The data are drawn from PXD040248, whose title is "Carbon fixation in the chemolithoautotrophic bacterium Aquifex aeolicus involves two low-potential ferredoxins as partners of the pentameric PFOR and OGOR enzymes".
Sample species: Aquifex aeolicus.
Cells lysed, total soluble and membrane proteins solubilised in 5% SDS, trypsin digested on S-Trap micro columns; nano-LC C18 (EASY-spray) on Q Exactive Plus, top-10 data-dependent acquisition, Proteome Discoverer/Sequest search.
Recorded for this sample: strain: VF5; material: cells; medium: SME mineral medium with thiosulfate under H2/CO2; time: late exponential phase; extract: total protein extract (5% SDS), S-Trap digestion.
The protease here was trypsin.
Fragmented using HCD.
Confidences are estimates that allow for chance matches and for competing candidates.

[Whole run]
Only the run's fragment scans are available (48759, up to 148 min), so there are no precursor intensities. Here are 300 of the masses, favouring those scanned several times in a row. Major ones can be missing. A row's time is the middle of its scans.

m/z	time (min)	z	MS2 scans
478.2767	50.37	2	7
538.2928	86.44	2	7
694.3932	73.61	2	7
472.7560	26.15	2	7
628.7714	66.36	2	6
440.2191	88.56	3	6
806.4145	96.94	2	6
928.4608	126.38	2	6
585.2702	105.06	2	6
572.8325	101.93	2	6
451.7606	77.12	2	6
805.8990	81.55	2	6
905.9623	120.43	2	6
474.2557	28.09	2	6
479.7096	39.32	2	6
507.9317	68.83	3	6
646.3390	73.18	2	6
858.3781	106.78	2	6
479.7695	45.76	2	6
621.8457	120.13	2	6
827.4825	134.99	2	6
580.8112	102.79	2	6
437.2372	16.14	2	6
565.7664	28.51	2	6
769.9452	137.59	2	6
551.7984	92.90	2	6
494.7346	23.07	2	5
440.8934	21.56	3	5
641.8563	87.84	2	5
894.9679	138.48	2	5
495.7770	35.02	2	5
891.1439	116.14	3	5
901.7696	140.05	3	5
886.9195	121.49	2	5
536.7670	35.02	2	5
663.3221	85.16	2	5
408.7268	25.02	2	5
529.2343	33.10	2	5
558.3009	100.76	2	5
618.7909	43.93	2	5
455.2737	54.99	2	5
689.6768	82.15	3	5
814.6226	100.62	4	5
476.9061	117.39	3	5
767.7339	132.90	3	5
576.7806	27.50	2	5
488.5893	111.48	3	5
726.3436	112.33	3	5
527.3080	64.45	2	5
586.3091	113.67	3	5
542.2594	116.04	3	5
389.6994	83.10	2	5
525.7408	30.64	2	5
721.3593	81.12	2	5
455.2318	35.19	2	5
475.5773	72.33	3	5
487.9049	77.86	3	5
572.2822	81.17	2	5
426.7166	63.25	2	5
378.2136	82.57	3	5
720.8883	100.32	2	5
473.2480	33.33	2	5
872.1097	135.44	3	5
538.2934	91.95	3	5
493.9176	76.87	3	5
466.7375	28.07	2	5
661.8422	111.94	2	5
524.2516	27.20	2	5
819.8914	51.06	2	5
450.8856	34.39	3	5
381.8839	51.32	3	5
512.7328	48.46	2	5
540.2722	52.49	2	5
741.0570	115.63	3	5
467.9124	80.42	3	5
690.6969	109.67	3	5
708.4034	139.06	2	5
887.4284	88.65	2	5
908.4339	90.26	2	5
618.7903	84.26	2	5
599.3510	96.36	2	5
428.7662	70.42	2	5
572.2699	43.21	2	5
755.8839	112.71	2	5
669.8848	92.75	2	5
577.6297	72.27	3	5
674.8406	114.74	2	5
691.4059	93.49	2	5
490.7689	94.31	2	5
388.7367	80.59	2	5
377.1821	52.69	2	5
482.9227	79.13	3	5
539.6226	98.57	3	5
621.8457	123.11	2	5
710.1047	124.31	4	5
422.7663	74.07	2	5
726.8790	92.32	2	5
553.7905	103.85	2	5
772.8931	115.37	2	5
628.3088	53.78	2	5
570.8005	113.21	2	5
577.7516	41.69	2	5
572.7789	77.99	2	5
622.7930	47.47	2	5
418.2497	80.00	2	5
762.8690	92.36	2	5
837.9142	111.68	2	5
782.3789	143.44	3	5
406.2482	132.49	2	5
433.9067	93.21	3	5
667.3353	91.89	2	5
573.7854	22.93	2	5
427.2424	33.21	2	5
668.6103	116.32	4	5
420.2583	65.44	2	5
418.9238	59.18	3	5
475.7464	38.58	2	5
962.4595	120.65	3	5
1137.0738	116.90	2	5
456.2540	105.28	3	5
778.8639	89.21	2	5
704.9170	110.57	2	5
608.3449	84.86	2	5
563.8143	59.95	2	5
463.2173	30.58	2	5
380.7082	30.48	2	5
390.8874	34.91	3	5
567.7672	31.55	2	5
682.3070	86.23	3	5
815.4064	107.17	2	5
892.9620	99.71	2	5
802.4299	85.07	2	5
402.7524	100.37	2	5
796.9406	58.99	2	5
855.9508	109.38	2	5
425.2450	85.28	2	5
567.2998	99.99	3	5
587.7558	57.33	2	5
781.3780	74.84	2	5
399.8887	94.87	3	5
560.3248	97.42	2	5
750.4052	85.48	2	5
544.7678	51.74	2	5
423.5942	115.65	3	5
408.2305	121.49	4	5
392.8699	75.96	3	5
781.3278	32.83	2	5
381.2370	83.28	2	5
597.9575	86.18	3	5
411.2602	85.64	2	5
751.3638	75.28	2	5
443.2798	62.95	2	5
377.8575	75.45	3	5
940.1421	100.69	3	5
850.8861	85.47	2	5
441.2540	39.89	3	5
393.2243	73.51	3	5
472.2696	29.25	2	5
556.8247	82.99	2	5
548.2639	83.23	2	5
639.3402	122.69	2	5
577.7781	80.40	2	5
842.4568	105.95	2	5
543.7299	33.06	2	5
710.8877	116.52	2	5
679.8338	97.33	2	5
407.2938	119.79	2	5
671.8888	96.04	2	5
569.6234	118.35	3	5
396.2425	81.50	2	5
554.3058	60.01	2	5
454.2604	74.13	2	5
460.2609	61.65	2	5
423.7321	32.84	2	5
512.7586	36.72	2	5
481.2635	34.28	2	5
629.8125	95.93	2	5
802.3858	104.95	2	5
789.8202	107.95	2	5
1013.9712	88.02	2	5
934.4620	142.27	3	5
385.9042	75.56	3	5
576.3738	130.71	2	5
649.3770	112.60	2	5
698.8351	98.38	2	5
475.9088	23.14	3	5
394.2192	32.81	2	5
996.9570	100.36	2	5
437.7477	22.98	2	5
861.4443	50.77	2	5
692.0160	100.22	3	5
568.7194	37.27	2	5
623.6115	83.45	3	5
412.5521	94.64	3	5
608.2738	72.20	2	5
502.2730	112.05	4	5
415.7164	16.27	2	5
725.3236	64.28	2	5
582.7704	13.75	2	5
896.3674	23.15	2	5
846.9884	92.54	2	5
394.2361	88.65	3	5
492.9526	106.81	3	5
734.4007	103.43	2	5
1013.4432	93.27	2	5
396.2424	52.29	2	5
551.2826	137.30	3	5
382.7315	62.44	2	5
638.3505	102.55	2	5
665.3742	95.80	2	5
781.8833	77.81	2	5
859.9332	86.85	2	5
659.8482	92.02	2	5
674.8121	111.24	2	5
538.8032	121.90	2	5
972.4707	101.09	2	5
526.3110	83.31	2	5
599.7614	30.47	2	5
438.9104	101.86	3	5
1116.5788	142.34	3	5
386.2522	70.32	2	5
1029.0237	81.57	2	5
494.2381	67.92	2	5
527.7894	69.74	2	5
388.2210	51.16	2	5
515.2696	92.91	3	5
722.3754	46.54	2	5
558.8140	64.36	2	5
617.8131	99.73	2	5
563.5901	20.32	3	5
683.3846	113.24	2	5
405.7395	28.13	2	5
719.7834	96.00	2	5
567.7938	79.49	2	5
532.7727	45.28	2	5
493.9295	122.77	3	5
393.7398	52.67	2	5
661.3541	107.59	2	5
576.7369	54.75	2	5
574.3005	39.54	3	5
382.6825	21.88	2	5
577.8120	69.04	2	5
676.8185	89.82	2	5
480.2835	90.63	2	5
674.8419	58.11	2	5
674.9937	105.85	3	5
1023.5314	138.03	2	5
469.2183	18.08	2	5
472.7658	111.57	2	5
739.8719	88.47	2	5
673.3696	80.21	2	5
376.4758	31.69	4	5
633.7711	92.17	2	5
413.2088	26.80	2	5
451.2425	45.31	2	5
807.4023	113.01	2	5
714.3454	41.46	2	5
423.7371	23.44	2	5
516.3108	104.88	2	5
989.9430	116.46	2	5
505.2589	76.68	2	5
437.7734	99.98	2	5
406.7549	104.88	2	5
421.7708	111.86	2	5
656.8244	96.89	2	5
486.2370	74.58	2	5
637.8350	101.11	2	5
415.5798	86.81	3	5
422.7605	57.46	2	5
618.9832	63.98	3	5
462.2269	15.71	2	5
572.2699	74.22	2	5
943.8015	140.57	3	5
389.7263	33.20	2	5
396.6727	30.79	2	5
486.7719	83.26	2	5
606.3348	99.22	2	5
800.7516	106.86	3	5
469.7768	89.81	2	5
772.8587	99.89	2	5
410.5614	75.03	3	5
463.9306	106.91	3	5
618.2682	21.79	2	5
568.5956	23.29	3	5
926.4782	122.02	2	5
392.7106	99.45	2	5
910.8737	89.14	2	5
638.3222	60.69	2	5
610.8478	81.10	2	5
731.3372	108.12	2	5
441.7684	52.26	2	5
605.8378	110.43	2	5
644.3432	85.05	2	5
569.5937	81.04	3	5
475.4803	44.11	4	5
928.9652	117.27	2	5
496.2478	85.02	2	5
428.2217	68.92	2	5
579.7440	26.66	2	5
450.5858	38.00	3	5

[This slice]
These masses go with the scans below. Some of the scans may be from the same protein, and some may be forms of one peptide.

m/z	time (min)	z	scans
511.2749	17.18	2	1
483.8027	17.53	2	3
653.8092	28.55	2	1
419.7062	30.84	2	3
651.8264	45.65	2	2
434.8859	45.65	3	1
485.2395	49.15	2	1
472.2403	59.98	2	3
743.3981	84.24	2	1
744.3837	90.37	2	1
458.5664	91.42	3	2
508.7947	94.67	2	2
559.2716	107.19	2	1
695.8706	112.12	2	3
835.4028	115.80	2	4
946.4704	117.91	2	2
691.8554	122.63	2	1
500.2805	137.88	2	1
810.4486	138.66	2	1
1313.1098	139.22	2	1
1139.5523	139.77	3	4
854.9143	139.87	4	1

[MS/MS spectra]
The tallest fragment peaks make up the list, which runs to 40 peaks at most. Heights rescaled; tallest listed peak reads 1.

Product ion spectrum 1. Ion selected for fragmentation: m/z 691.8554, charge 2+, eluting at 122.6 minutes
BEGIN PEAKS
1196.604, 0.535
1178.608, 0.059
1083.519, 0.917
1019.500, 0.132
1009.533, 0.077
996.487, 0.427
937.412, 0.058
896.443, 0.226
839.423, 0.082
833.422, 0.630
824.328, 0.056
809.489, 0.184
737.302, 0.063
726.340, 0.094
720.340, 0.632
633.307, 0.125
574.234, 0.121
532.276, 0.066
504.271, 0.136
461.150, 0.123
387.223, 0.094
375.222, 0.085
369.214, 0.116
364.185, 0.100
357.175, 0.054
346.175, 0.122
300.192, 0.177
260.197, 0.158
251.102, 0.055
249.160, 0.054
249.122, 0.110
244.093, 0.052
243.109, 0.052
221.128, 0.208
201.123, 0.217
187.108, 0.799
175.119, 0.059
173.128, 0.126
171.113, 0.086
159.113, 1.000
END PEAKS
Top candidate: SVLSYLSEEDIK (near certain, 99%)
From: Phosphoribosyltransferase domain-containing protein (aq_059, O66471)
Fragment matches:
- 159.113: a2+
- 1083.519: y9+
- 187.108: b2+
- 720.340: y6+
- 833.422: y7+
- 1196.604: y10+
- 996.487: y8+
- 201.123: int LS
- 300.192: b3+
- 260.197: y2+
- 504.271: y4+
- 173.128: int LS-CO
- 633.307: y5+
- 461.150: int SEED
- 346.175: int LSY-H2O
- 369.214: b4-H2O+
- 364.185: int LSY
- 387.223: b4+
- 375.222: y3+
- 532.276: b5-H2O+
- 251.102: int SY

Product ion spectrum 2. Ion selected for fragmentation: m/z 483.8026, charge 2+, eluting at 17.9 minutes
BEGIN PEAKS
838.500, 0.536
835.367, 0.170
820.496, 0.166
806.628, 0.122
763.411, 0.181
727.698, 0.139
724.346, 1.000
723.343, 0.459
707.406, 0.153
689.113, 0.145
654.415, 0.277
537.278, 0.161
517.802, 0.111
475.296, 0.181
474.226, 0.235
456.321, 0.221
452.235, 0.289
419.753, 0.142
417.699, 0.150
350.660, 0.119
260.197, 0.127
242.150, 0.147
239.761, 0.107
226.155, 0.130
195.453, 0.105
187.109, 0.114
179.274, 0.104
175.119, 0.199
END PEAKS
Top candidate: KPSPTPVLK (near certain, 99%)
From: Phosphoglycolate phosphatase (gph, O67359)
Fragment matches:
- 838.500: y8+
- 654.415: y6+
- 456.321: y4+
- 475.296: p-NH3++
- 820.496: b8+
- 707.406: b7+
- 419.753: y8++
- 226.155: b2+
- 260.197: y2+

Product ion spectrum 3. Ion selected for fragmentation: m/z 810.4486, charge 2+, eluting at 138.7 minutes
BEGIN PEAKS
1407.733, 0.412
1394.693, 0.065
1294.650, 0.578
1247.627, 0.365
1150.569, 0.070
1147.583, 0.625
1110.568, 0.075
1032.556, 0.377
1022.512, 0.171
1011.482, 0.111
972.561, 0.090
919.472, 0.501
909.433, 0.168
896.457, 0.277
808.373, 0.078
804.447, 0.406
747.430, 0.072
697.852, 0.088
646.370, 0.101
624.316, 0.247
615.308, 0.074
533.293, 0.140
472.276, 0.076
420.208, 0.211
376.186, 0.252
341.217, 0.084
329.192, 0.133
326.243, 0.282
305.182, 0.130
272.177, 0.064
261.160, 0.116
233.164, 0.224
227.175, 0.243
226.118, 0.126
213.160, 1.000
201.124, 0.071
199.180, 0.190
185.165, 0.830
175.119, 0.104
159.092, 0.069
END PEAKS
Top candidate: VILFDLDGTLIDSAK (near certain, 99%)
From: Phosphoglycolate phosphatase (gph, O67359)
Fragment matches:
- 213.160: b2+
- 185.165: a2+
- 1147.583: y11+
- 1294.650: y12+
- 919.472: y9+
- 1407.733: y13+
- 804.447: y8+
- 1032.556: y10+
- 326.243: b3+
- 376.186: int LFD
- 233.164: int LF-CO
- 420.208: y4+
- 533.293: y5+
- 305.182: y3+
- 261.160: int LF
- 646.370: y6+
- 747.430: y7+
- 201.124: y2-NH3+
Apparently also in the isolation window: ILFPQLTFEEIDR (2+, m/z 810.94): y1+ 175.119, b2+ 227.175, y7+ 909.433, y8+ 1022.512, y9+ 1150.569, y10+ 1247.627, y11+ 1394.693

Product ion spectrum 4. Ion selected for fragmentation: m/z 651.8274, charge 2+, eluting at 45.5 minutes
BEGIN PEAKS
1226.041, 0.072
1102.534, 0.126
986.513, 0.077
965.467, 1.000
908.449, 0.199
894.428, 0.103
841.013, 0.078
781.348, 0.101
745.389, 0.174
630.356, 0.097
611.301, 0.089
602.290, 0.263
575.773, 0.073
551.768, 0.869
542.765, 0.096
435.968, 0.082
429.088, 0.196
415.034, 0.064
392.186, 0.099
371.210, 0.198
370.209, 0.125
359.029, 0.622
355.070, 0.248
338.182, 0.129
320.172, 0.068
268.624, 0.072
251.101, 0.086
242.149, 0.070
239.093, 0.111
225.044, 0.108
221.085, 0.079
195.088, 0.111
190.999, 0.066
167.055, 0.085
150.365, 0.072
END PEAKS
Top candidate: VTHGYDEGVGLR (near certain, 99%)
From: TldD protein (tldD, O67819)
Fragment matches:
- 965.467: y9+
- 551.768: y10++
- 602.290: y11++
- 908.449: y8+
- 745.389: y7+
- 338.182: b3+
- 1102.534: y10+
- 195.088: int HG
- 630.356: y6+
- 542.765: y10-H2O++
- 320.172: b3-H2O+

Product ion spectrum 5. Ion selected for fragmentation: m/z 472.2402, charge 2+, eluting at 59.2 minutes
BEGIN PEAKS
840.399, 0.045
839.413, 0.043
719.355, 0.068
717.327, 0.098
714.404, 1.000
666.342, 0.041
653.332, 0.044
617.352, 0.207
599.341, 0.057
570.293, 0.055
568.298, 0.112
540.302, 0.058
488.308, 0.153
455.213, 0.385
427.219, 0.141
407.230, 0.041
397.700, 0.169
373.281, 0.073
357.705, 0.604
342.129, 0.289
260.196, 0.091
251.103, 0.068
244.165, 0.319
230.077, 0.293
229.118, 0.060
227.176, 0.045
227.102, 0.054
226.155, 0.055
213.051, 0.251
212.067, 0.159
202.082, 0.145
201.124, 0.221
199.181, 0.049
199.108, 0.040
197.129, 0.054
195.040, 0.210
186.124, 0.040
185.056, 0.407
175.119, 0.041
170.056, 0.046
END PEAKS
Top candidate: DNPEDIIK (near certain, 99%)
From: TldD protein (tldD, O67819)
Fragment matches:
- 714.404: y6+
- 357.705: y6++
- 455.213: int PEDI
- 230.077: b2+
- 342.129: int PED
- 213.051: b2-NH3+
- 201.124: int DI-CO
- 617.352: y5+
- 212.067: b2-H2O+
- 488.308: y4+
- 202.082: a2+
- 568.298: int PEDII
- 260.196: y2+
- 373.281: y3+
- 229.118: int DI
- 599.341: y5-H2O+
- 227.102: int PE
- 199.181: int II-CO
- 227.176: int II
- 199.108: int PE-CO

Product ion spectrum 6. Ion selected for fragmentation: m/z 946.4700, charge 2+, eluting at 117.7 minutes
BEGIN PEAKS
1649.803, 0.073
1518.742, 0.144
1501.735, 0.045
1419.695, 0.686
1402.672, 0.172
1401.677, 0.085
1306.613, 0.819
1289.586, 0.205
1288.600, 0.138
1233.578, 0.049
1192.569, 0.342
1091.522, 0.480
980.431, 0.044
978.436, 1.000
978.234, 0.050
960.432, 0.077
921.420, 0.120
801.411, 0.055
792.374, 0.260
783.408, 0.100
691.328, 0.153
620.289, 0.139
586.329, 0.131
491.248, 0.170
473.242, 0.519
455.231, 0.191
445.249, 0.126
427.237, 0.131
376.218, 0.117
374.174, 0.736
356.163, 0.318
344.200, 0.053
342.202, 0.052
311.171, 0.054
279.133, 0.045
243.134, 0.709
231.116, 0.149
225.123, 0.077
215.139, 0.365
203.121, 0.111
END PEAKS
Top candidate: EIMVINTLGETAEDTQK (near certain, 99%)
From: TldD protein (tldD, O67819)
Fragment matches:
- 978.436: y9+
- 1306.613: y12+
- 374.174: b3+
- 243.134: b2+
- 1419.695: y13+
- 473.242: b4+
- 1091.522: y10+
- 215.139: a2+
- 1192.569: y11+
- 356.163: b3-H2O+
- 792.374: y7+
- 1289.586: y12-NH3+
- 455.231: b4-H2O+
- 1402.672: y13-NH3+
- 491.248: y4+
- 691.328: y6+
- 231.116: int MV
- 620.289: y5+
- 1288.600: y12-H2O+
- 586.329: b5+
- 445.249: a4+
- 921.420: y8+
- 376.218: y3+
- 203.121: int MV-CO
- 783.408: b7-H2O+
- 225.123: b2-H2O+
- 960.432: y9-H2O+
- 1649.803: y15+
- 801.411: b7+
- 344.200: int IMV
- 1501.735: y14-NH3+

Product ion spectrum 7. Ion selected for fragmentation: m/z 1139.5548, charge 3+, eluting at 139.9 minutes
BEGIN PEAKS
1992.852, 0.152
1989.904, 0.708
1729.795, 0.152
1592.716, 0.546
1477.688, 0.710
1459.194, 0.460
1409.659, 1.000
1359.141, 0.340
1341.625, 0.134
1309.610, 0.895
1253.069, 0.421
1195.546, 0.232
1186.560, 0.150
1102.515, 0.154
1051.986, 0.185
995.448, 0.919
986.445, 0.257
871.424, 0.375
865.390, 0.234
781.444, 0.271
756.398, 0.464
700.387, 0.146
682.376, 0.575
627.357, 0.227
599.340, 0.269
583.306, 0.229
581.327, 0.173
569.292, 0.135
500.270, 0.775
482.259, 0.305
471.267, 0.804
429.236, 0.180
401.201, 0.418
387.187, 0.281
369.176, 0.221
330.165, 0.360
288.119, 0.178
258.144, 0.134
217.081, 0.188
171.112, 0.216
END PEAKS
Top candidate: VASELVTVIDDATLPYHN(deam)GSFTVDDEGVPAQR (near certain, 99%)
From: TldD protein (tldD, O67819)
Fragment matches:
- 1409.659: y26++
- 995.448: y18++
- 1309.610: y24++
- 471.267: y4+
- 500.270: b5+
- 1477.688: y14+
- 1989.904: y18+
- 682.376: b7-H2O+
- 1592.716: y15+
- 756.398: y7+
- 1459.194: y27++
- 1253.069: y23++
- 401.201: int ASEL
- 871.424: y8+
- 330.165: int SEL
- 1359.141: y25++
- 482.259: b5-H2O+
- 387.187: b4+
- 781.444: b8-H2O+
- 599.340: b6+
- 986.445: y9+
- 865.390: y16++
- 1195.546: y22++
- 627.357: y6+
- 369.176: b4-H2O+
- 171.112: b2+
- 217.081: int SE
- 1051.986: y19++
- 429.236: int SELV
- 288.119: int ASE
- 581.327: b6-H2O+
- 1102.515: y20++
- 1186.560: y11+
- 700.387: b7+
- 258.144: b3+

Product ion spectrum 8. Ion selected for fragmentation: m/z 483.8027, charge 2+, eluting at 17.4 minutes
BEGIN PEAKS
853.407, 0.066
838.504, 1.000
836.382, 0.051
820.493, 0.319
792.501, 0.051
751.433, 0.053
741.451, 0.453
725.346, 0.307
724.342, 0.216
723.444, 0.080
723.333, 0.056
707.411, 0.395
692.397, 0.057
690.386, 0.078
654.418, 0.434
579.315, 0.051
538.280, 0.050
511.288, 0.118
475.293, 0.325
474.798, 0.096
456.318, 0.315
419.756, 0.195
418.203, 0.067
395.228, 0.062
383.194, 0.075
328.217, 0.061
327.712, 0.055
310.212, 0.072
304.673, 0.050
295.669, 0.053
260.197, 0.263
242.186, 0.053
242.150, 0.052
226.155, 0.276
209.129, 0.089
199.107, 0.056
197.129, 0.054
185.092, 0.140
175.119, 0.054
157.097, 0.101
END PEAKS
The same precursor as scan 2 and at about the same time. Recurring here: scan 2's b2+, b7+, b8+, y2+, y4+, y6+, y8+ and y8++.
Top candidate: KPSPTPVLK (near certain, 99%)
From: Phosphoglycolate phosphatase (gph, O67359)
Fragment matches:
- 838.504: y8+
- 741.451: y7+
- 654.418: y6+
- 707.411: b7+
- 475.293: p-NH3++
- 820.493: b8+
- 456.318: y4+
- 226.155: b2+
- 260.197: y2+
- 419.756: y8++
- 185.092: int PS
- 511.288: b5+
- 157.097: int PS-CO
- 474.798: p-H2O++
- 209.129: b2-NH3+
- 723.444: y7-H2O+
- 690.386: b7-NH3+
- 383.194: int PSPT
- 310.212: int PVL
- 395.228: int PTPV
- 199.107: int PT
- 327.712: y6++
- 197.129: int PV
- 242.186: y2-H2O+
- 295.669: b6-H2O++
- 579.315: int PSPTPV
- 792.501: a8+
- 304.673: b6++

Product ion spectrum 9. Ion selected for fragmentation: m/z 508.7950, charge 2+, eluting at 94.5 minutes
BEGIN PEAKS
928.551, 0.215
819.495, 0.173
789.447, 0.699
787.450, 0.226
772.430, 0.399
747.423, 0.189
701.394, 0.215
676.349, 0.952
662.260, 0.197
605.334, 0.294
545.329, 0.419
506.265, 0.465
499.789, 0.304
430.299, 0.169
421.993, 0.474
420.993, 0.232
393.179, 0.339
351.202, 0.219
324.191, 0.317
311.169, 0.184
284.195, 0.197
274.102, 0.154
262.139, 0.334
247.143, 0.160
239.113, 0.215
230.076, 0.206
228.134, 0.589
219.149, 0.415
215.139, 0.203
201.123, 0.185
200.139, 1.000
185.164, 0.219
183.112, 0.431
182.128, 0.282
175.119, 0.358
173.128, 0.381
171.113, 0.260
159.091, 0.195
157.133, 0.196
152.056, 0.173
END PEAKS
Top candidate: QVLAVLMDK (near certain, 99%)
From: TldD protein (tldD, O67819)
Fragment matches:
- 200.139: a2+
- 789.447: y7+
- 228.134: b2+
- 506.265: y4+
- 772.430: y7-NH3+
- 393.179: y3+
- 262.139: y2+
- 324.191: b3-NH3+
- 499.789: p-H2O++
- 605.334: y5+
- 284.195: int VLA

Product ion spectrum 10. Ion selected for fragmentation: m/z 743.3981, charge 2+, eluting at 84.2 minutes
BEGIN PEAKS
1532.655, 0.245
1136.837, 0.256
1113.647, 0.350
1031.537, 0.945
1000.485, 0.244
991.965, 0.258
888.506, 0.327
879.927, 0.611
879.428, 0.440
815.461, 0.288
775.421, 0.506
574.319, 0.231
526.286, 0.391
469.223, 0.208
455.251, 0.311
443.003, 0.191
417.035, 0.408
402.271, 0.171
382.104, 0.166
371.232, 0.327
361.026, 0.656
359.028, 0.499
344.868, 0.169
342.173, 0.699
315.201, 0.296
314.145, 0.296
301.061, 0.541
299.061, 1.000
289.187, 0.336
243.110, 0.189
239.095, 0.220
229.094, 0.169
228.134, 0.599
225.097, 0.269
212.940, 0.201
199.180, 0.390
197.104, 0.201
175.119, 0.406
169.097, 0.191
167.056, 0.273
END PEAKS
Top candidate: LNNLSELQAVQEK (very likely, 90%)
From: Uncharacterized protein aq_1186 (aq_1186, O67246)
Fragment matches:
- 1031.537: y9+
- 342.173: b3+
- 228.134: b2+
- 815.461: y7+
- 574.319: y5+

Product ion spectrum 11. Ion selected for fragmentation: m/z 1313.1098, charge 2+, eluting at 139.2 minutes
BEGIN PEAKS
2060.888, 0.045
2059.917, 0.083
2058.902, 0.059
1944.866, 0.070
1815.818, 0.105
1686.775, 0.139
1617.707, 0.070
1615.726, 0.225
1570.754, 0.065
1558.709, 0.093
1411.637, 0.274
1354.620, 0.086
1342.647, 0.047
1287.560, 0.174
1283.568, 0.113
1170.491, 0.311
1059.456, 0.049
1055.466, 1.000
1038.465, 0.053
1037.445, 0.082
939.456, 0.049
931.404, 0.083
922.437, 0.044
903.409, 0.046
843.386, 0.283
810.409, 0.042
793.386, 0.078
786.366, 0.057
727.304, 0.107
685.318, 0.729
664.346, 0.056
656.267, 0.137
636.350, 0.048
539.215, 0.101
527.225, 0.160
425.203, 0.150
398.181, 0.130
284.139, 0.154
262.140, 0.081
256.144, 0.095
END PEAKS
Top candidate: LGLPWNEEAGFGAIDPDGTPYYDK (near certain, 99%)
From: Phosphoribosyltransferase domain-containing protein (aq_059, O66471)
Fragment matches:
- 1055.466: y9+
- 685.318: y5+
- 1170.491: y10+
- 843.386: y7+
- 1411.637: y13+
- 1615.726: y15+
- 527.225: int PWNE
- 284.139: int PW
- 425.203: y3+
- 1686.775: y16+
- 656.267: int PWNEE
- 398.181: int PWN
- 1283.568: y11+
- 727.304: int PWNEEA
- 1815.818: y17+
- 539.215: int PYYD
- 256.144: int PW-CO
- 1558.709: y14+
- 1354.620: y12+
- 2059.917: y19+ 13C
- 1037.445: y9-H2O+
- 262.140: y2+
- 793.386: b7-NH3+
- 1944.866: y18+
- 1570.754: b15+
- 2058.902: y19+
- 786.366: y6+
- 664.346: b6-NH3+
- 939.456: b8+
- 1342.647: b13+
- 922.437: b8-NH3+
- 810.409: b7+

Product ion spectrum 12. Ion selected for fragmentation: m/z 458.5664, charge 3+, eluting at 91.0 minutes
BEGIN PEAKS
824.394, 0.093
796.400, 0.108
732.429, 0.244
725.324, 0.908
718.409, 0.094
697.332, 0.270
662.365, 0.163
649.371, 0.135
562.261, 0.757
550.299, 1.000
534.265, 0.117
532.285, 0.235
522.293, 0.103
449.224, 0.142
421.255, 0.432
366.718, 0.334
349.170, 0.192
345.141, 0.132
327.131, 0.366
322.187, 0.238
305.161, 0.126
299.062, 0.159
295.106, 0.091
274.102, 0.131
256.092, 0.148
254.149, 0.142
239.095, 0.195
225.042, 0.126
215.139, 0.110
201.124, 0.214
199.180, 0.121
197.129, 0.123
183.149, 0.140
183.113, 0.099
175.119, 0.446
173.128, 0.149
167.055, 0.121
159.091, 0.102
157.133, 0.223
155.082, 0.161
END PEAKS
Top candidate: FREEYVEVFR (near certain, 99%)
From: Phosphoglycolate phosphatase (gph, O67359)
Fragment matches:
- 550.299: y4+
- 725.324: b5+
- 562.261: b4+
- 175.119: y1+
- 421.255: y3+
- 697.332: a5+
- 322.187: y2+
- 532.285: y4-H2O+
- 649.371: y5+
- 305.161: y2-NH3+
- 534.265: a4+
- 796.400: a6+
- 824.394: b6+

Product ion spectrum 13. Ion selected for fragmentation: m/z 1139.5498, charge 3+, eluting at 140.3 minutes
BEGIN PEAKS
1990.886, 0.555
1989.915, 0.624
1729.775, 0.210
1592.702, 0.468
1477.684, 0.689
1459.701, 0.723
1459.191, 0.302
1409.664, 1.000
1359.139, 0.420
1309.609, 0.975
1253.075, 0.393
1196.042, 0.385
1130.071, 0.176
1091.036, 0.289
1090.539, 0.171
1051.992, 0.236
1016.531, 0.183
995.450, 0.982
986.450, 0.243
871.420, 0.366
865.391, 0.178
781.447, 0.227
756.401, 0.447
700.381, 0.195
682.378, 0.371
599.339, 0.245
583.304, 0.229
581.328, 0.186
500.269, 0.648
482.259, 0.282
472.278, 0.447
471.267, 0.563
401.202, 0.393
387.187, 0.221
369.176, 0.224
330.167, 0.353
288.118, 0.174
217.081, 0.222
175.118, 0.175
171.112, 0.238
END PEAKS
The same precursor as scan 7 and at about the same time. Recurring here: that scan's y18+, y18++, y19++, y23++, y24++, y25++, y26++ and y27++.
Top candidate: VASELVTVIDDATLPYHN(deam)GSFTVDDEGVPAQR (near certain, 98%)
From: TldD protein (tldD, O67819)
Fragment matches:
- 1409.664: y26++
- 995.450: y18++
- 1309.609: y24++
- 1459.701: y27++ 13C
- 1477.684: y14+
- 500.269: b5+
- 1989.915: y18+
- 471.267: y4+
- 1592.702: y15+
- 472.278: a5+
- 756.401: y7+
- 1359.139: y25++
- 401.202: int ASEL
- 1253.075: y23++
- 682.378: b7-H2O+
- 871.420: y8+
- 330.167: int SEL
- 1459.191: y27++
- 482.259: b5-H2O+
- 599.339: b6+
- 986.450: y9+
- 171.112: b2+
- 1051.992: y19++
- 781.447: b8-H2O+
- 369.176: b4-H2O+
- 217.081: int SE
- 387.187: b4+
- 1729.775: y16+
- 700.381: b7+
- 581.328: b6-H2O+
- 865.391: y16++
- 175.118: y1+
- 288.118: int ASE

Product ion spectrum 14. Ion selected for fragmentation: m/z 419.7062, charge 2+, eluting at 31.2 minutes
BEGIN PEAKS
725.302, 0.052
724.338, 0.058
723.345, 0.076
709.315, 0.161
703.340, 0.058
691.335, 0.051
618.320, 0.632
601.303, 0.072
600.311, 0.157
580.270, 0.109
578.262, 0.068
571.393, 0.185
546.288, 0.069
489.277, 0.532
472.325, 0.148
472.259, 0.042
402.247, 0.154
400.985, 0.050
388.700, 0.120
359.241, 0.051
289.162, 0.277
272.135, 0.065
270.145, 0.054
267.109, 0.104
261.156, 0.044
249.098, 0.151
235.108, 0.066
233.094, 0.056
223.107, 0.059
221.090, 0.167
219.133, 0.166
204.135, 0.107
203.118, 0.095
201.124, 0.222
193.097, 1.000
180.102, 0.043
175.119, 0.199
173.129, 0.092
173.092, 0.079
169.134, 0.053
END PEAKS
Top candidate: GYESLGGR (near certain, 99%)
From: TldD protein (tldD, O67819)
Fragment matches:
- 193.097: a2+
- 618.320: y6+
- 489.277: y5+
- 289.162: y3+
- 201.124: int SL
- 175.119: y1+
- 221.090: b2+
- 600.311: y6-H2O+
- 402.247: y4+
- 173.129: int SL-CO
- 272.135: y3-NH3+

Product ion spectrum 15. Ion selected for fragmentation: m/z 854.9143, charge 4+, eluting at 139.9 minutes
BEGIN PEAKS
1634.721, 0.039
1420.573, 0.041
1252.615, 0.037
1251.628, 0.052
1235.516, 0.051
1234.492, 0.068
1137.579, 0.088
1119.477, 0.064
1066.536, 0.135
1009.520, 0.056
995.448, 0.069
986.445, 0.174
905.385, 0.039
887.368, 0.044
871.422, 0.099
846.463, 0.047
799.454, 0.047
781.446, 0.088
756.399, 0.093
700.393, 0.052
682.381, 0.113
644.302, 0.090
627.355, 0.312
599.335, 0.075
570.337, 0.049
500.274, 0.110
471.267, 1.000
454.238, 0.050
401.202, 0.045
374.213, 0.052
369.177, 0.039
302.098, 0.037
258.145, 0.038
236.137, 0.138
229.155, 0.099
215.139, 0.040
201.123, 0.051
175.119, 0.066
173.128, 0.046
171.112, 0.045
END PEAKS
Same neutral mass as scan 13, at another charge and at about the same time. The peaks in common include scan 13's b6+, b7+, y1+, y4+, y7+, y8+, y9+ and y18++.
Top candidate: VASELVTVIDDATLPYHN(deam)GSFTVDDEGVPAQR (very likely, 90%)
From: TldD protein (tldD, O67819)
Fragment matches:
- 471.267: y4+
- 627.355: y6+
- 986.445: y9+
- 236.137: y4++
- 682.381: b7-H2O+
- 500.274: b5+
- 871.422: y8+
- 756.399: y7+
- 781.446: b8-H2O+
- 599.335: b6+
- 995.448: y18++
- 175.119: y1+
- 374.213: y3+
- 700.393: b7+
- 201.123: int VT
- 454.238: y4-NH3+
- 570.337: y5+
- 799.454: b8+
- 173.128: int VT-CO
- 401.202: int ASEL
- 171.112: b2+
- 215.139: int TL
- 369.177: b4-H2O+
- 258.145: b3+
- 302.098: int DDA

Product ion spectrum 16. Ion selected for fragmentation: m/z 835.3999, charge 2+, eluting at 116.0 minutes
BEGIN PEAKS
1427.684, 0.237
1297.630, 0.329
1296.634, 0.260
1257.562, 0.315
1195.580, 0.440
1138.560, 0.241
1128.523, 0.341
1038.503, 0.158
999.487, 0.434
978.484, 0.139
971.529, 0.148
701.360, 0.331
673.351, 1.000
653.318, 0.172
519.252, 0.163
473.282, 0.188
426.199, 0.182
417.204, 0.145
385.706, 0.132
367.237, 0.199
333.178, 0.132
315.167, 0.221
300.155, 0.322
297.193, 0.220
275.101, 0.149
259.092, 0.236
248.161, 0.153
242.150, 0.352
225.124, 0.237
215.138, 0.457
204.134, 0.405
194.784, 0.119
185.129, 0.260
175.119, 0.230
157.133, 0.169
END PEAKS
Top candidate: ELGLEEYYPDNVTK (near certain, 99%)
From: Phosphoglycolate phosphatase (gph, O67359)
Fragment matches:
- 673.351: y6+
- 215.138: a2+
- 999.487: y8+
- 1128.523: y9+
- 300.155: b3+
- 1257.562: y10+
- 1427.684: y12+
- 225.124: b2-H2O+
- 315.167: int NVT
- 426.199: int PDNV
- 653.318: b6-H2O+
- 248.161: y2+

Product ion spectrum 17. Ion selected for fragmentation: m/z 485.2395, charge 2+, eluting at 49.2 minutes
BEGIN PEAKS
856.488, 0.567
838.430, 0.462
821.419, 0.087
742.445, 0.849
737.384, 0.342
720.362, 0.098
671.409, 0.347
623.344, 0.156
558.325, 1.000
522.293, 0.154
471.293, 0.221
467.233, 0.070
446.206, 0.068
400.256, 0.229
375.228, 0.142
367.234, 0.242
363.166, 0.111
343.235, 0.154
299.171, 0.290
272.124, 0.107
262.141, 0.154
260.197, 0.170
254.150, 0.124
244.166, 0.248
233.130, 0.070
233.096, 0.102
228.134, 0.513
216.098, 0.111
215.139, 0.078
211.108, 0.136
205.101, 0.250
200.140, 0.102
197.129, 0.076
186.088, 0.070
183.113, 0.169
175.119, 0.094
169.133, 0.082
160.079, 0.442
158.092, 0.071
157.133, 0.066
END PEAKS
Top candidate: MTNTFIDK (near certain, 99%)
From: TldD protein (tldD, O67819)
Fragment matches:
- 838.430: y7+
- 737.384: y6+
- 205.101: a2+
- 623.344: y5+
- 262.141: y2+
- 522.293: y4+
- 375.228: y3+
- 363.166: int NTF
- 233.096: b2+
- 720.362: y6-NH3+
- 821.419: y7-NH3+
Apparently also in the isolation window: INAISAGPVK (2+, m/z 485.29): b2+ 228.134, b3+ 299.171, y3+ 343.235, y4+ 400.256, y5+ 471.293, y6+ 558.325, y7+ 671.409, y8+ 742.445, y9+ 856.488

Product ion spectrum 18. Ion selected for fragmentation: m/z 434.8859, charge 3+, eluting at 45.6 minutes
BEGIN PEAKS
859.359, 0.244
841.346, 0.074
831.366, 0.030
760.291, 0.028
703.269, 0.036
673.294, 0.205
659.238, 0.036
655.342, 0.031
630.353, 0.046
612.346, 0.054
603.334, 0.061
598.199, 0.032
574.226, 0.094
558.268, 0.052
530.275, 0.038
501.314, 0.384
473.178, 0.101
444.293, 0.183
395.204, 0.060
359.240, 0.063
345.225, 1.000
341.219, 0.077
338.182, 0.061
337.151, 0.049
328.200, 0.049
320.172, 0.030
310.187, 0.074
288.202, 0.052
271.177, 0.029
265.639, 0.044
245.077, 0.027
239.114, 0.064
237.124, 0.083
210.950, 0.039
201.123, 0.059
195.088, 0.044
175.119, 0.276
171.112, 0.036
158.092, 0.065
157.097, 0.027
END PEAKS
Top candidate: VTHGYDEGVGLR (near certain, 99%)
From: TldD protein (tldD, O67819)
Fragment matches:
- 345.225: y3+
- 501.314: y5+
- 175.119: y1+
- 859.359: b8+
- 673.294: b6+
- 444.293: y4+
- 473.178: int HGYD
- 841.346: b8-H2O+
- 310.187: a3+
- 158.092: y1-NH3+
- 239.114: int TH
- 338.182: b3+
- 395.204: b4+
- 201.123: b2+
- 612.346: y6-H2O+
- 558.268: b5+
- 288.202: y2+
- 328.200: y3-NH3+
- 337.151: b6++
- 630.353: y6+
- 195.088: int HG
- 530.275: a5+
- 171.112: int GL
- 831.366: a8+
- 320.172: b3-H2O+
- 271.177: y2-NH3+
- 245.077: int DE
- 157.097: int GV

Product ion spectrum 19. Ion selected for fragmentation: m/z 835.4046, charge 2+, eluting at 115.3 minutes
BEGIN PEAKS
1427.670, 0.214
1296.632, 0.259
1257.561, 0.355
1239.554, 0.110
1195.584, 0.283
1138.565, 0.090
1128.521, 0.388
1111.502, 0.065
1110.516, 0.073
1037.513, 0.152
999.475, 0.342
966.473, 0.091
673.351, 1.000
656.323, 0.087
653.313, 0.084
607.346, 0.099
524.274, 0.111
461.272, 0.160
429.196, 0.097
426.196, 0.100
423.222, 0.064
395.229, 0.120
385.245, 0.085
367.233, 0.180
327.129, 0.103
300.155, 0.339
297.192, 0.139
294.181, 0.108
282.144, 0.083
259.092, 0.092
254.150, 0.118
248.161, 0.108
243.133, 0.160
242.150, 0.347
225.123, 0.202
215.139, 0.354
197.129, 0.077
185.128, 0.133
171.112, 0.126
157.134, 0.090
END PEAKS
The same precursor as scan 16. The peaks in common include that scan's b3+, y2+, y6+, y8+, y9+, y10+ and y12+.
Top candidate: ELGLEEYYPDNVTK (near certain, 99%)
From: Phosphoglycolate phosphatase (gph, O67359)
Fragment matches:
- 673.351: y6+
- 1128.521: y9+
- 1257.561: y10+
- 215.139: a2+
- 999.475: y8+
- 300.155: b3+
- 1427.670: y12+
- 225.123: b2-H2O+
- 461.272: y4+
- 243.133: b2+
- 171.112: int LG
- 395.229: b4-H2O+
- 524.274: b5-H2O+
- 1239.554: y10-H2O+
- 248.161: y2+
- 327.129: int PDN
- 426.196: int PDNV
- 429.196: int GLEE
- 259.092: int EE
- 656.323: y6-NH3+
- 653.313: b6-H2O+
- 282.144: b3-H2O+
- 1110.516: y9-H2O+
- 1111.502: y9-NH3+
Apparently also in the isolation window: LAGMTGTAETEALEFK (2+, m/z 834.91): b2+ 185.128, b3+ 242.150, y2+ 294.181, y3+ 423.222, y5+ 607.346, y8+ 966.473, y9+ 1037.513, y10+ 1138.565, y11+ 1195.584, y12+ 1296.632

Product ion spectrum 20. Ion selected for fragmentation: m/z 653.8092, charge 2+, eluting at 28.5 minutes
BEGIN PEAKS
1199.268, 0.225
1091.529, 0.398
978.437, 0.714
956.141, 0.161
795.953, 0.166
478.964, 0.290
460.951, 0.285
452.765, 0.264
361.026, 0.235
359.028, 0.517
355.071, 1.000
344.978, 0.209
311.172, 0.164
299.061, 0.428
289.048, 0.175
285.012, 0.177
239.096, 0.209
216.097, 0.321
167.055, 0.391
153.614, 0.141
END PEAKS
Top candidate: NTLGETAEDTQK (toss-up, 60%)
From: TldD protein (tldD, O67819), if the peptide is right
Fragment matches:
- 978.437: y9+
- 1091.529: y10+
- 216.097: b2+
- 311.172: b3-H2O+

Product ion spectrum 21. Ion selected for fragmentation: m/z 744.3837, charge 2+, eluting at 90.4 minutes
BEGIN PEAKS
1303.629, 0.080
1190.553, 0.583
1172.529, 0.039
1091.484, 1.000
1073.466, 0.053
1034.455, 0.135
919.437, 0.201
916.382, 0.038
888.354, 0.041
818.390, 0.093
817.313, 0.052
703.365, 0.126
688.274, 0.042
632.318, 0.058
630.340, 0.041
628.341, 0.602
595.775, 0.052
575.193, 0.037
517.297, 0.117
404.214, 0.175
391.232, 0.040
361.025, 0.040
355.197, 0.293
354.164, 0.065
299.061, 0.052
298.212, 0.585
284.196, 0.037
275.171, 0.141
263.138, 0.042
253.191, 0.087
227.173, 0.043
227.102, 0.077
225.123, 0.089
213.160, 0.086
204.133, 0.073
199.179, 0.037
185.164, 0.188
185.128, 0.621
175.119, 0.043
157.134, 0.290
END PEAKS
Top candidate: ALIVGDTDADIEAGK (near certain, 99%)
From: Phosphoglycolate phosphatase (gph, O67359)
Fragment matches:
- 1091.484: y11+
- 185.128: b2+
- 298.212: b3+
- 1190.553: y12+
- 157.134: a2+
- 919.437: y9+
- 185.164: int IV-CO
- 404.214: y4+
- 275.171: y3+
- 1034.455: y10+
- 703.365: y7+
- 517.297: y5+
- 818.390: y8+
- 213.160: int IV
- 1303.629: y13+
- 204.133: y2+
- 632.318: y6+
- 1073.466: y11-H2O+
- 595.775: y12++
- 227.173: int LI
- 1172.529: y12-H2O+
- 199.179: int LI-CO

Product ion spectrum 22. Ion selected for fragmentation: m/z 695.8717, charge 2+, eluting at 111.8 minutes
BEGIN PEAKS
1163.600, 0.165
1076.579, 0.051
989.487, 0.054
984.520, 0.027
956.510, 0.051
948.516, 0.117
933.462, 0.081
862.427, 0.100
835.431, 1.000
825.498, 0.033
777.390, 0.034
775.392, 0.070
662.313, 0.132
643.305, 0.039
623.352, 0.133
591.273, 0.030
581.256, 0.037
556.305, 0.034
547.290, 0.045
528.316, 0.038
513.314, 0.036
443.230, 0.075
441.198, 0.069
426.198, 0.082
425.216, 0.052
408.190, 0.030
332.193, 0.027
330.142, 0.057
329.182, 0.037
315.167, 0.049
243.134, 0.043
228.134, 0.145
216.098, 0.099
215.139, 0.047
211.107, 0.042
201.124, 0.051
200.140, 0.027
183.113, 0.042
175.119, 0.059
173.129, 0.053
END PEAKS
Top candidate: LNSQIPDFTLSR (near certain, 99%)
From: Phosphoglycolate phosphatase (gph, O67359)
Fragment matches:
- 835.431: y7+
- 1163.600: y10+
- 228.134: b2+
- 623.352: y5+
- 948.516: y8+
- 216.098: int SQ
- 426.198: b4-NH3+
- 443.230: b4+
- 175.119: y1+
- 330.142: int NSQ
- 173.129: int LS-CO
- 425.216: b4-H2O+
- 201.124: int LS
- 1076.579: y9+
- 315.167: b3+
- 215.139: int TL
- 183.113: int LS-H2O
- 211.107: b2-NH3+
- 528.316: a5+
- 329.182: int SQI
- 556.305: b5+
- 200.140: a2+

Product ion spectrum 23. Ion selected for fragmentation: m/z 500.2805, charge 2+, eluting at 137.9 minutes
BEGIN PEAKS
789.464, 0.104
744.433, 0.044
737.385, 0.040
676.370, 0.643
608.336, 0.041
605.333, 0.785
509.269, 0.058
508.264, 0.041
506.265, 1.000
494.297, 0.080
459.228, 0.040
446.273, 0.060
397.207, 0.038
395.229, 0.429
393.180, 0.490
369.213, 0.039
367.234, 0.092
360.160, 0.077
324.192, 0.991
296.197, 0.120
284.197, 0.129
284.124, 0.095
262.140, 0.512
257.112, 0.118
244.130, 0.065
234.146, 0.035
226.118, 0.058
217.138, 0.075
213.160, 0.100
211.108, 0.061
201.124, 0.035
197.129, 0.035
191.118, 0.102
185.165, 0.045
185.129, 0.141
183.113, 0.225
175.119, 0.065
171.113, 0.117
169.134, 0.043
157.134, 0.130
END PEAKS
Relative to scan 9, this peptide measures about 17.03 Da lighter. Recurring here: scan 9's y2+, y3+, y4+ and y5+. Shifted by that mass: that scan's b2+ to 211.108.
Top candidate: (pyro)-QVLAVLMDK (near certain, 99%)
From: TldD protein (tldD, O67819)
Fragment matches:
- 506.265: y4+
- 324.192: b3+
- 605.333: y5+
- 676.370: y6+
- 262.140: y2+
- 393.180: y3+
- 395.229: b4+
- 183.113: a2+
- 185.129: int LA
- 157.134: int LA-CO
- 284.197: int VLA
- 296.197: a3+
- 171.113: int AV
- 213.160: int VL
- 367.234: a4+
- 494.297: b5+
- 360.160: int LMD
- 244.130: y2-H2O+
- 211.108: b2+
- 185.165: int VL-CO
- 459.228: int VLMD

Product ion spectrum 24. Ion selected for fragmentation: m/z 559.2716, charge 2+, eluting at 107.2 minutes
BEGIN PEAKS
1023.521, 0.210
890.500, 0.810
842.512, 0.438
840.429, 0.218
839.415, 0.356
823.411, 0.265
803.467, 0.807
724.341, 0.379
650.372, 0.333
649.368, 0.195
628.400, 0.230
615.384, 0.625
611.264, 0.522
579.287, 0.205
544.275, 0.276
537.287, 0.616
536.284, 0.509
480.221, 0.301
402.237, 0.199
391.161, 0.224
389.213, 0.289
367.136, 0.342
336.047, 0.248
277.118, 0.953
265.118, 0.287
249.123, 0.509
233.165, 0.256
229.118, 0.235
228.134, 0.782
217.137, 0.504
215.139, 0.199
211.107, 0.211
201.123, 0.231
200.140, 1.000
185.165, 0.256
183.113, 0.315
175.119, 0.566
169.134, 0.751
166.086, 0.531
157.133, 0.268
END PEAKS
Top candidate: LMDNHIVEF (near certain, 98%)
From: Phosphoglycolate phosphatase (gph, O67359)
Fragment matches:
- 277.118: y2-H2O+
- 166.086: y1+
- 611.264: b5+
- 217.137: a2+
- 724.341: b6+
- 823.411: b7+

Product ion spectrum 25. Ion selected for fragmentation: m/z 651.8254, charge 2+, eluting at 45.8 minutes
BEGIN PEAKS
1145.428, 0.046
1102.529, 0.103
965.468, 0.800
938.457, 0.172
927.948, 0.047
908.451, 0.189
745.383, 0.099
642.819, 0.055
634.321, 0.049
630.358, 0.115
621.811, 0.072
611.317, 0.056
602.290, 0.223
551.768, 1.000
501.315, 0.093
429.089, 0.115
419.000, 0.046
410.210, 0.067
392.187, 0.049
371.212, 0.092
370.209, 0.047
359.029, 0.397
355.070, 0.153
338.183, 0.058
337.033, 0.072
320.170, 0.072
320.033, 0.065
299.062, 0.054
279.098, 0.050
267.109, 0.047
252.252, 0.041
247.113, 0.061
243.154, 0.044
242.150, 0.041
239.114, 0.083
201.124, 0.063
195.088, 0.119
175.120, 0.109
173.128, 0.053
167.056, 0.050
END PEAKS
The same neutral mass as scan 18, in a different charge state and at about the same time. The peaks in common include that scan's b2+, b3+, y1+, y5+ and y6+.
Top candidate: VTHGYDEGVGLR (near certain, 99%)
From: TldD protein (tldD, O67819)
Fragment matches:
- 551.768: y10++
- 965.468: y9+
- 602.290: y11++
- 908.451: y8+
- 195.088: int HG
- 630.358: y6+
- 175.120: y1+
- 1102.529: y10+
- 745.383: y7+
- 501.315: y5+
- 239.114: int TH
- 320.170: b3-H2O+
- 201.124: b2+
- 338.183: b3+
- 642.819: p-H2O++
- 173.128: a2+
- 279.098: int YD

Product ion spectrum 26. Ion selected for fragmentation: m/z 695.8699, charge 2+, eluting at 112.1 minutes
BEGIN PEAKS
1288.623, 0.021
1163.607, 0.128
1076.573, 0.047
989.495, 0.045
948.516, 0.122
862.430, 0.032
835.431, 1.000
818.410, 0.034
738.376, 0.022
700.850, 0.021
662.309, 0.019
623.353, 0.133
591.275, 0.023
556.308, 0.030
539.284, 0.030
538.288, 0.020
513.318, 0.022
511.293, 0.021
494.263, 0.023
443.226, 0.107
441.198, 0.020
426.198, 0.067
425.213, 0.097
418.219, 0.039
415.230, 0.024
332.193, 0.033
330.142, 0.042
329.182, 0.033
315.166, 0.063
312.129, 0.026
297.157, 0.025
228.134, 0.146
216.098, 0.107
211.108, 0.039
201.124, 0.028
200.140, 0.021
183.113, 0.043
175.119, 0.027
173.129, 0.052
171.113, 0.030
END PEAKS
The same precursor as scan 22 and at about the same time. Recurring here: that scan's b4+, b5+, y1+, y5+, y7+, y8+, y9+ and y10+.
Top candidate: LNSQIPDFTLSR (near certain, 99%)
From: Phosphoglycolate phosphatase (gph, O67359)
Fragment matches:
- 835.431: y7+
- 228.134: b2+
- 623.353: y5+
- 1163.607: y10+
- 948.516: y8+
- 216.098: int SQ
- 443.226: b4+
- 425.213: b4-H2O+
- 426.198: b4-NH3+
- 315.166: b3+
- 173.129: int LS-CO
- 1076.573: y9+
- 183.113: int LS-H2O
- 330.142: int NSQ
- 418.219: y7++
- 211.108: b2-NH3+
- 818.410: y7-NH3+
- 329.182: int SQI
- 539.284: b5-NH3+
- 556.308: b5+
- 201.124: int LS
- 175.119: y1+
- 312.129: int NSQ-H2O
- 297.157: b3-H2O+
- 415.230: a4+
- 738.376: y6+
- 200.140: a2+

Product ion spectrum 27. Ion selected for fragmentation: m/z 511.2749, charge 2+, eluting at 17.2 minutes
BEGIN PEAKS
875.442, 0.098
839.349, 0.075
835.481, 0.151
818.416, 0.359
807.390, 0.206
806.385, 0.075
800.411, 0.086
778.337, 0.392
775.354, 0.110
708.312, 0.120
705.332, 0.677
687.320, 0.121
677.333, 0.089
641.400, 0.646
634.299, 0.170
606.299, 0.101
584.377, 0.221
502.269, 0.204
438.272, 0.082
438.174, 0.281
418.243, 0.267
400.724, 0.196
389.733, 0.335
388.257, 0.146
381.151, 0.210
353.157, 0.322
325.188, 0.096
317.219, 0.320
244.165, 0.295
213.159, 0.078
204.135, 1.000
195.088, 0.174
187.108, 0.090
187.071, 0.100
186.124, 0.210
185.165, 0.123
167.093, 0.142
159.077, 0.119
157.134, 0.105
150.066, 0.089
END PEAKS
Top candidate: GEGHGPVAIGK (near certain, 99%)
From: TldD protein (tldD, O67819)
Fragment matches:
- 204.135: y2+
- 705.332: b8+
- 641.400: y7+
- 818.416: b9+
- 389.733: y8++
- 353.157: a4+
- 317.219: y3+
- 244.165: y5++
- 438.174: b5+
- 418.243: y9++
- 584.377: y6+
- 381.151: b4+
- 186.124: y2-H2O+
- 502.269: p-H2O++
- 195.088: int GH
- 634.299: b7+
- 835.481: y9+
- 388.257: y4+
- 167.093: int GH-CO
- 687.320: b8-H2O+
- 159.077: a2+
- 606.299: a7+
- 187.071: b2+
- 875.442: b10+
- 325.188: int GPVA
- 187.108: y2-NH3+
- 677.333: a8+
- 800.411: b9-H2O+
- 438.272: int PVAIG

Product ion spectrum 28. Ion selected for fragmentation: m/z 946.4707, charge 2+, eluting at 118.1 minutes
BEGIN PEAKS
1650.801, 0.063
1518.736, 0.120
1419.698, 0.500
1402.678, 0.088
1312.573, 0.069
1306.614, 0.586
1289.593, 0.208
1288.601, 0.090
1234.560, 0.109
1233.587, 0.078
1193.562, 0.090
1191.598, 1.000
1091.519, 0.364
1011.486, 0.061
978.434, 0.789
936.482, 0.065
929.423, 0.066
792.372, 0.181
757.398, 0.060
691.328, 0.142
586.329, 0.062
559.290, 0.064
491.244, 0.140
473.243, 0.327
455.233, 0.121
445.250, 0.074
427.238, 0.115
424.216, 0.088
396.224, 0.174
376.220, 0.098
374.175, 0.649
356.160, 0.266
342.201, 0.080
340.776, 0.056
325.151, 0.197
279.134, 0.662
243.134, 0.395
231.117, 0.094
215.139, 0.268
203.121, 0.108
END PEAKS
The same precursor as scan 6 and at about the same time. Recurring here: that scan's y3+, y4+, y6+, y7+, y9+, y10+, y12+ and y13+.
Top candidate: EIMVINTLGETAEDTQK (near certain, 99%)
From: TldD protein (tldD, O67819)
Fragment matches:
- 978.434: y9+
- 374.175: b3+
- 1306.614: y12+
- 1419.698: y13+
- 243.134: b2+
- 1091.519: y10+
- 473.243: b4+
- 215.139: a2+
- 356.160: b3-H2O+
- 1289.593: y12-NH3+
- 792.372: y7+
- 691.328: y6+
- 491.244: y4+
- 455.233: b4-H2O+
- 203.121: int MV-CO
- 376.220: y3+
- 231.117: int MV
- 1288.601: y12-H2O+
- 1402.678: y13-NH3+
- 445.250: a4+
- 586.329: b5+

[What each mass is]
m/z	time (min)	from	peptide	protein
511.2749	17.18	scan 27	GEGHGPVAIGK	tldD
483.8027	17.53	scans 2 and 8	KPSPTPVLK	gph
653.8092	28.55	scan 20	NTLGETAEDTQK (uncertain)	tldD, if the peptide is right
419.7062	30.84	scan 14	GYESLGGR	tldD
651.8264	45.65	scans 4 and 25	VTHGYDEGVGLR	tldD
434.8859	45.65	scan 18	VTHGYDEGVGLR	tldD
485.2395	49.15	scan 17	MTNTFIDK	tldD
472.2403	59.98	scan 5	DNPEDIIK	tldD
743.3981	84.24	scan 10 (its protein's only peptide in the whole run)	LNNLSELQAVQEK	aq_1186 (rests on one peptide)
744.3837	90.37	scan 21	ALIVGDTDADIEAGK	gph
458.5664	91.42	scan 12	FREEYVEVFR	gph
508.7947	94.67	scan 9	QVLAVLMDK	tldD
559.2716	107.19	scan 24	LMDNHIVEF	gph
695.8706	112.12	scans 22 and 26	LNSQIPDFTLSR	gph
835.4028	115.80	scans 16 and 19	ELGLEEYYPDNVTK	gph
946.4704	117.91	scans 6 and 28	EIMVINTLGETAEDTQK	tldD
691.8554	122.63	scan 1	SVLSYLSEEDIK	Phosphoribosyltransferase domain-containing protein (O66471)
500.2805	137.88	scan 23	(pyro)-QVLAVLMDK	tldD
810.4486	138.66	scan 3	VILFDLDGTLIDSAK	gph
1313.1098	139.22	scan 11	LGLPWNEEAGFGAIDPDGTPYYDK	Phosphoribosyltransferase domain-containing protein (O66471)
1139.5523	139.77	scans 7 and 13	VASELVTVIDDATLPYHN(deam)GSFTVDDEGVPAQR	tldD
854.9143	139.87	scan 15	VASELVTVIDDATLPYHN(deam)GSFTVDDEGVPAQR	tldD

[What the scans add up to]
- Scans 1 and 11: 2 peptides of Phosphoribosyltransferase domain-containing protein (aq_059, O66471). These scans cover residues 17-52 of its 175 residues.
- Scans 2, 3, 8, 12, 16, 19, 21, 22, 24 and 26: 7 peptides of Phosphoglycolate phosphatase (gph, O67359). These scans cover residues 3-17, 29-42, 60-69, 137-145, 157-171, 187-198 and 205-213 of its 213 residues.
- Scans 4, 5, 6, 7, 9, 13, 14, 15, 17, 18, 23, 25, 27 and 28: 8 peptides of TldD protein (tldD, O67819). These scans cover residues 43-54, 84-94, 135-143, 146-162, 181-188, 265-296, 339-346 and 349-356 of its 404 residues. Scan 20 may belong here too.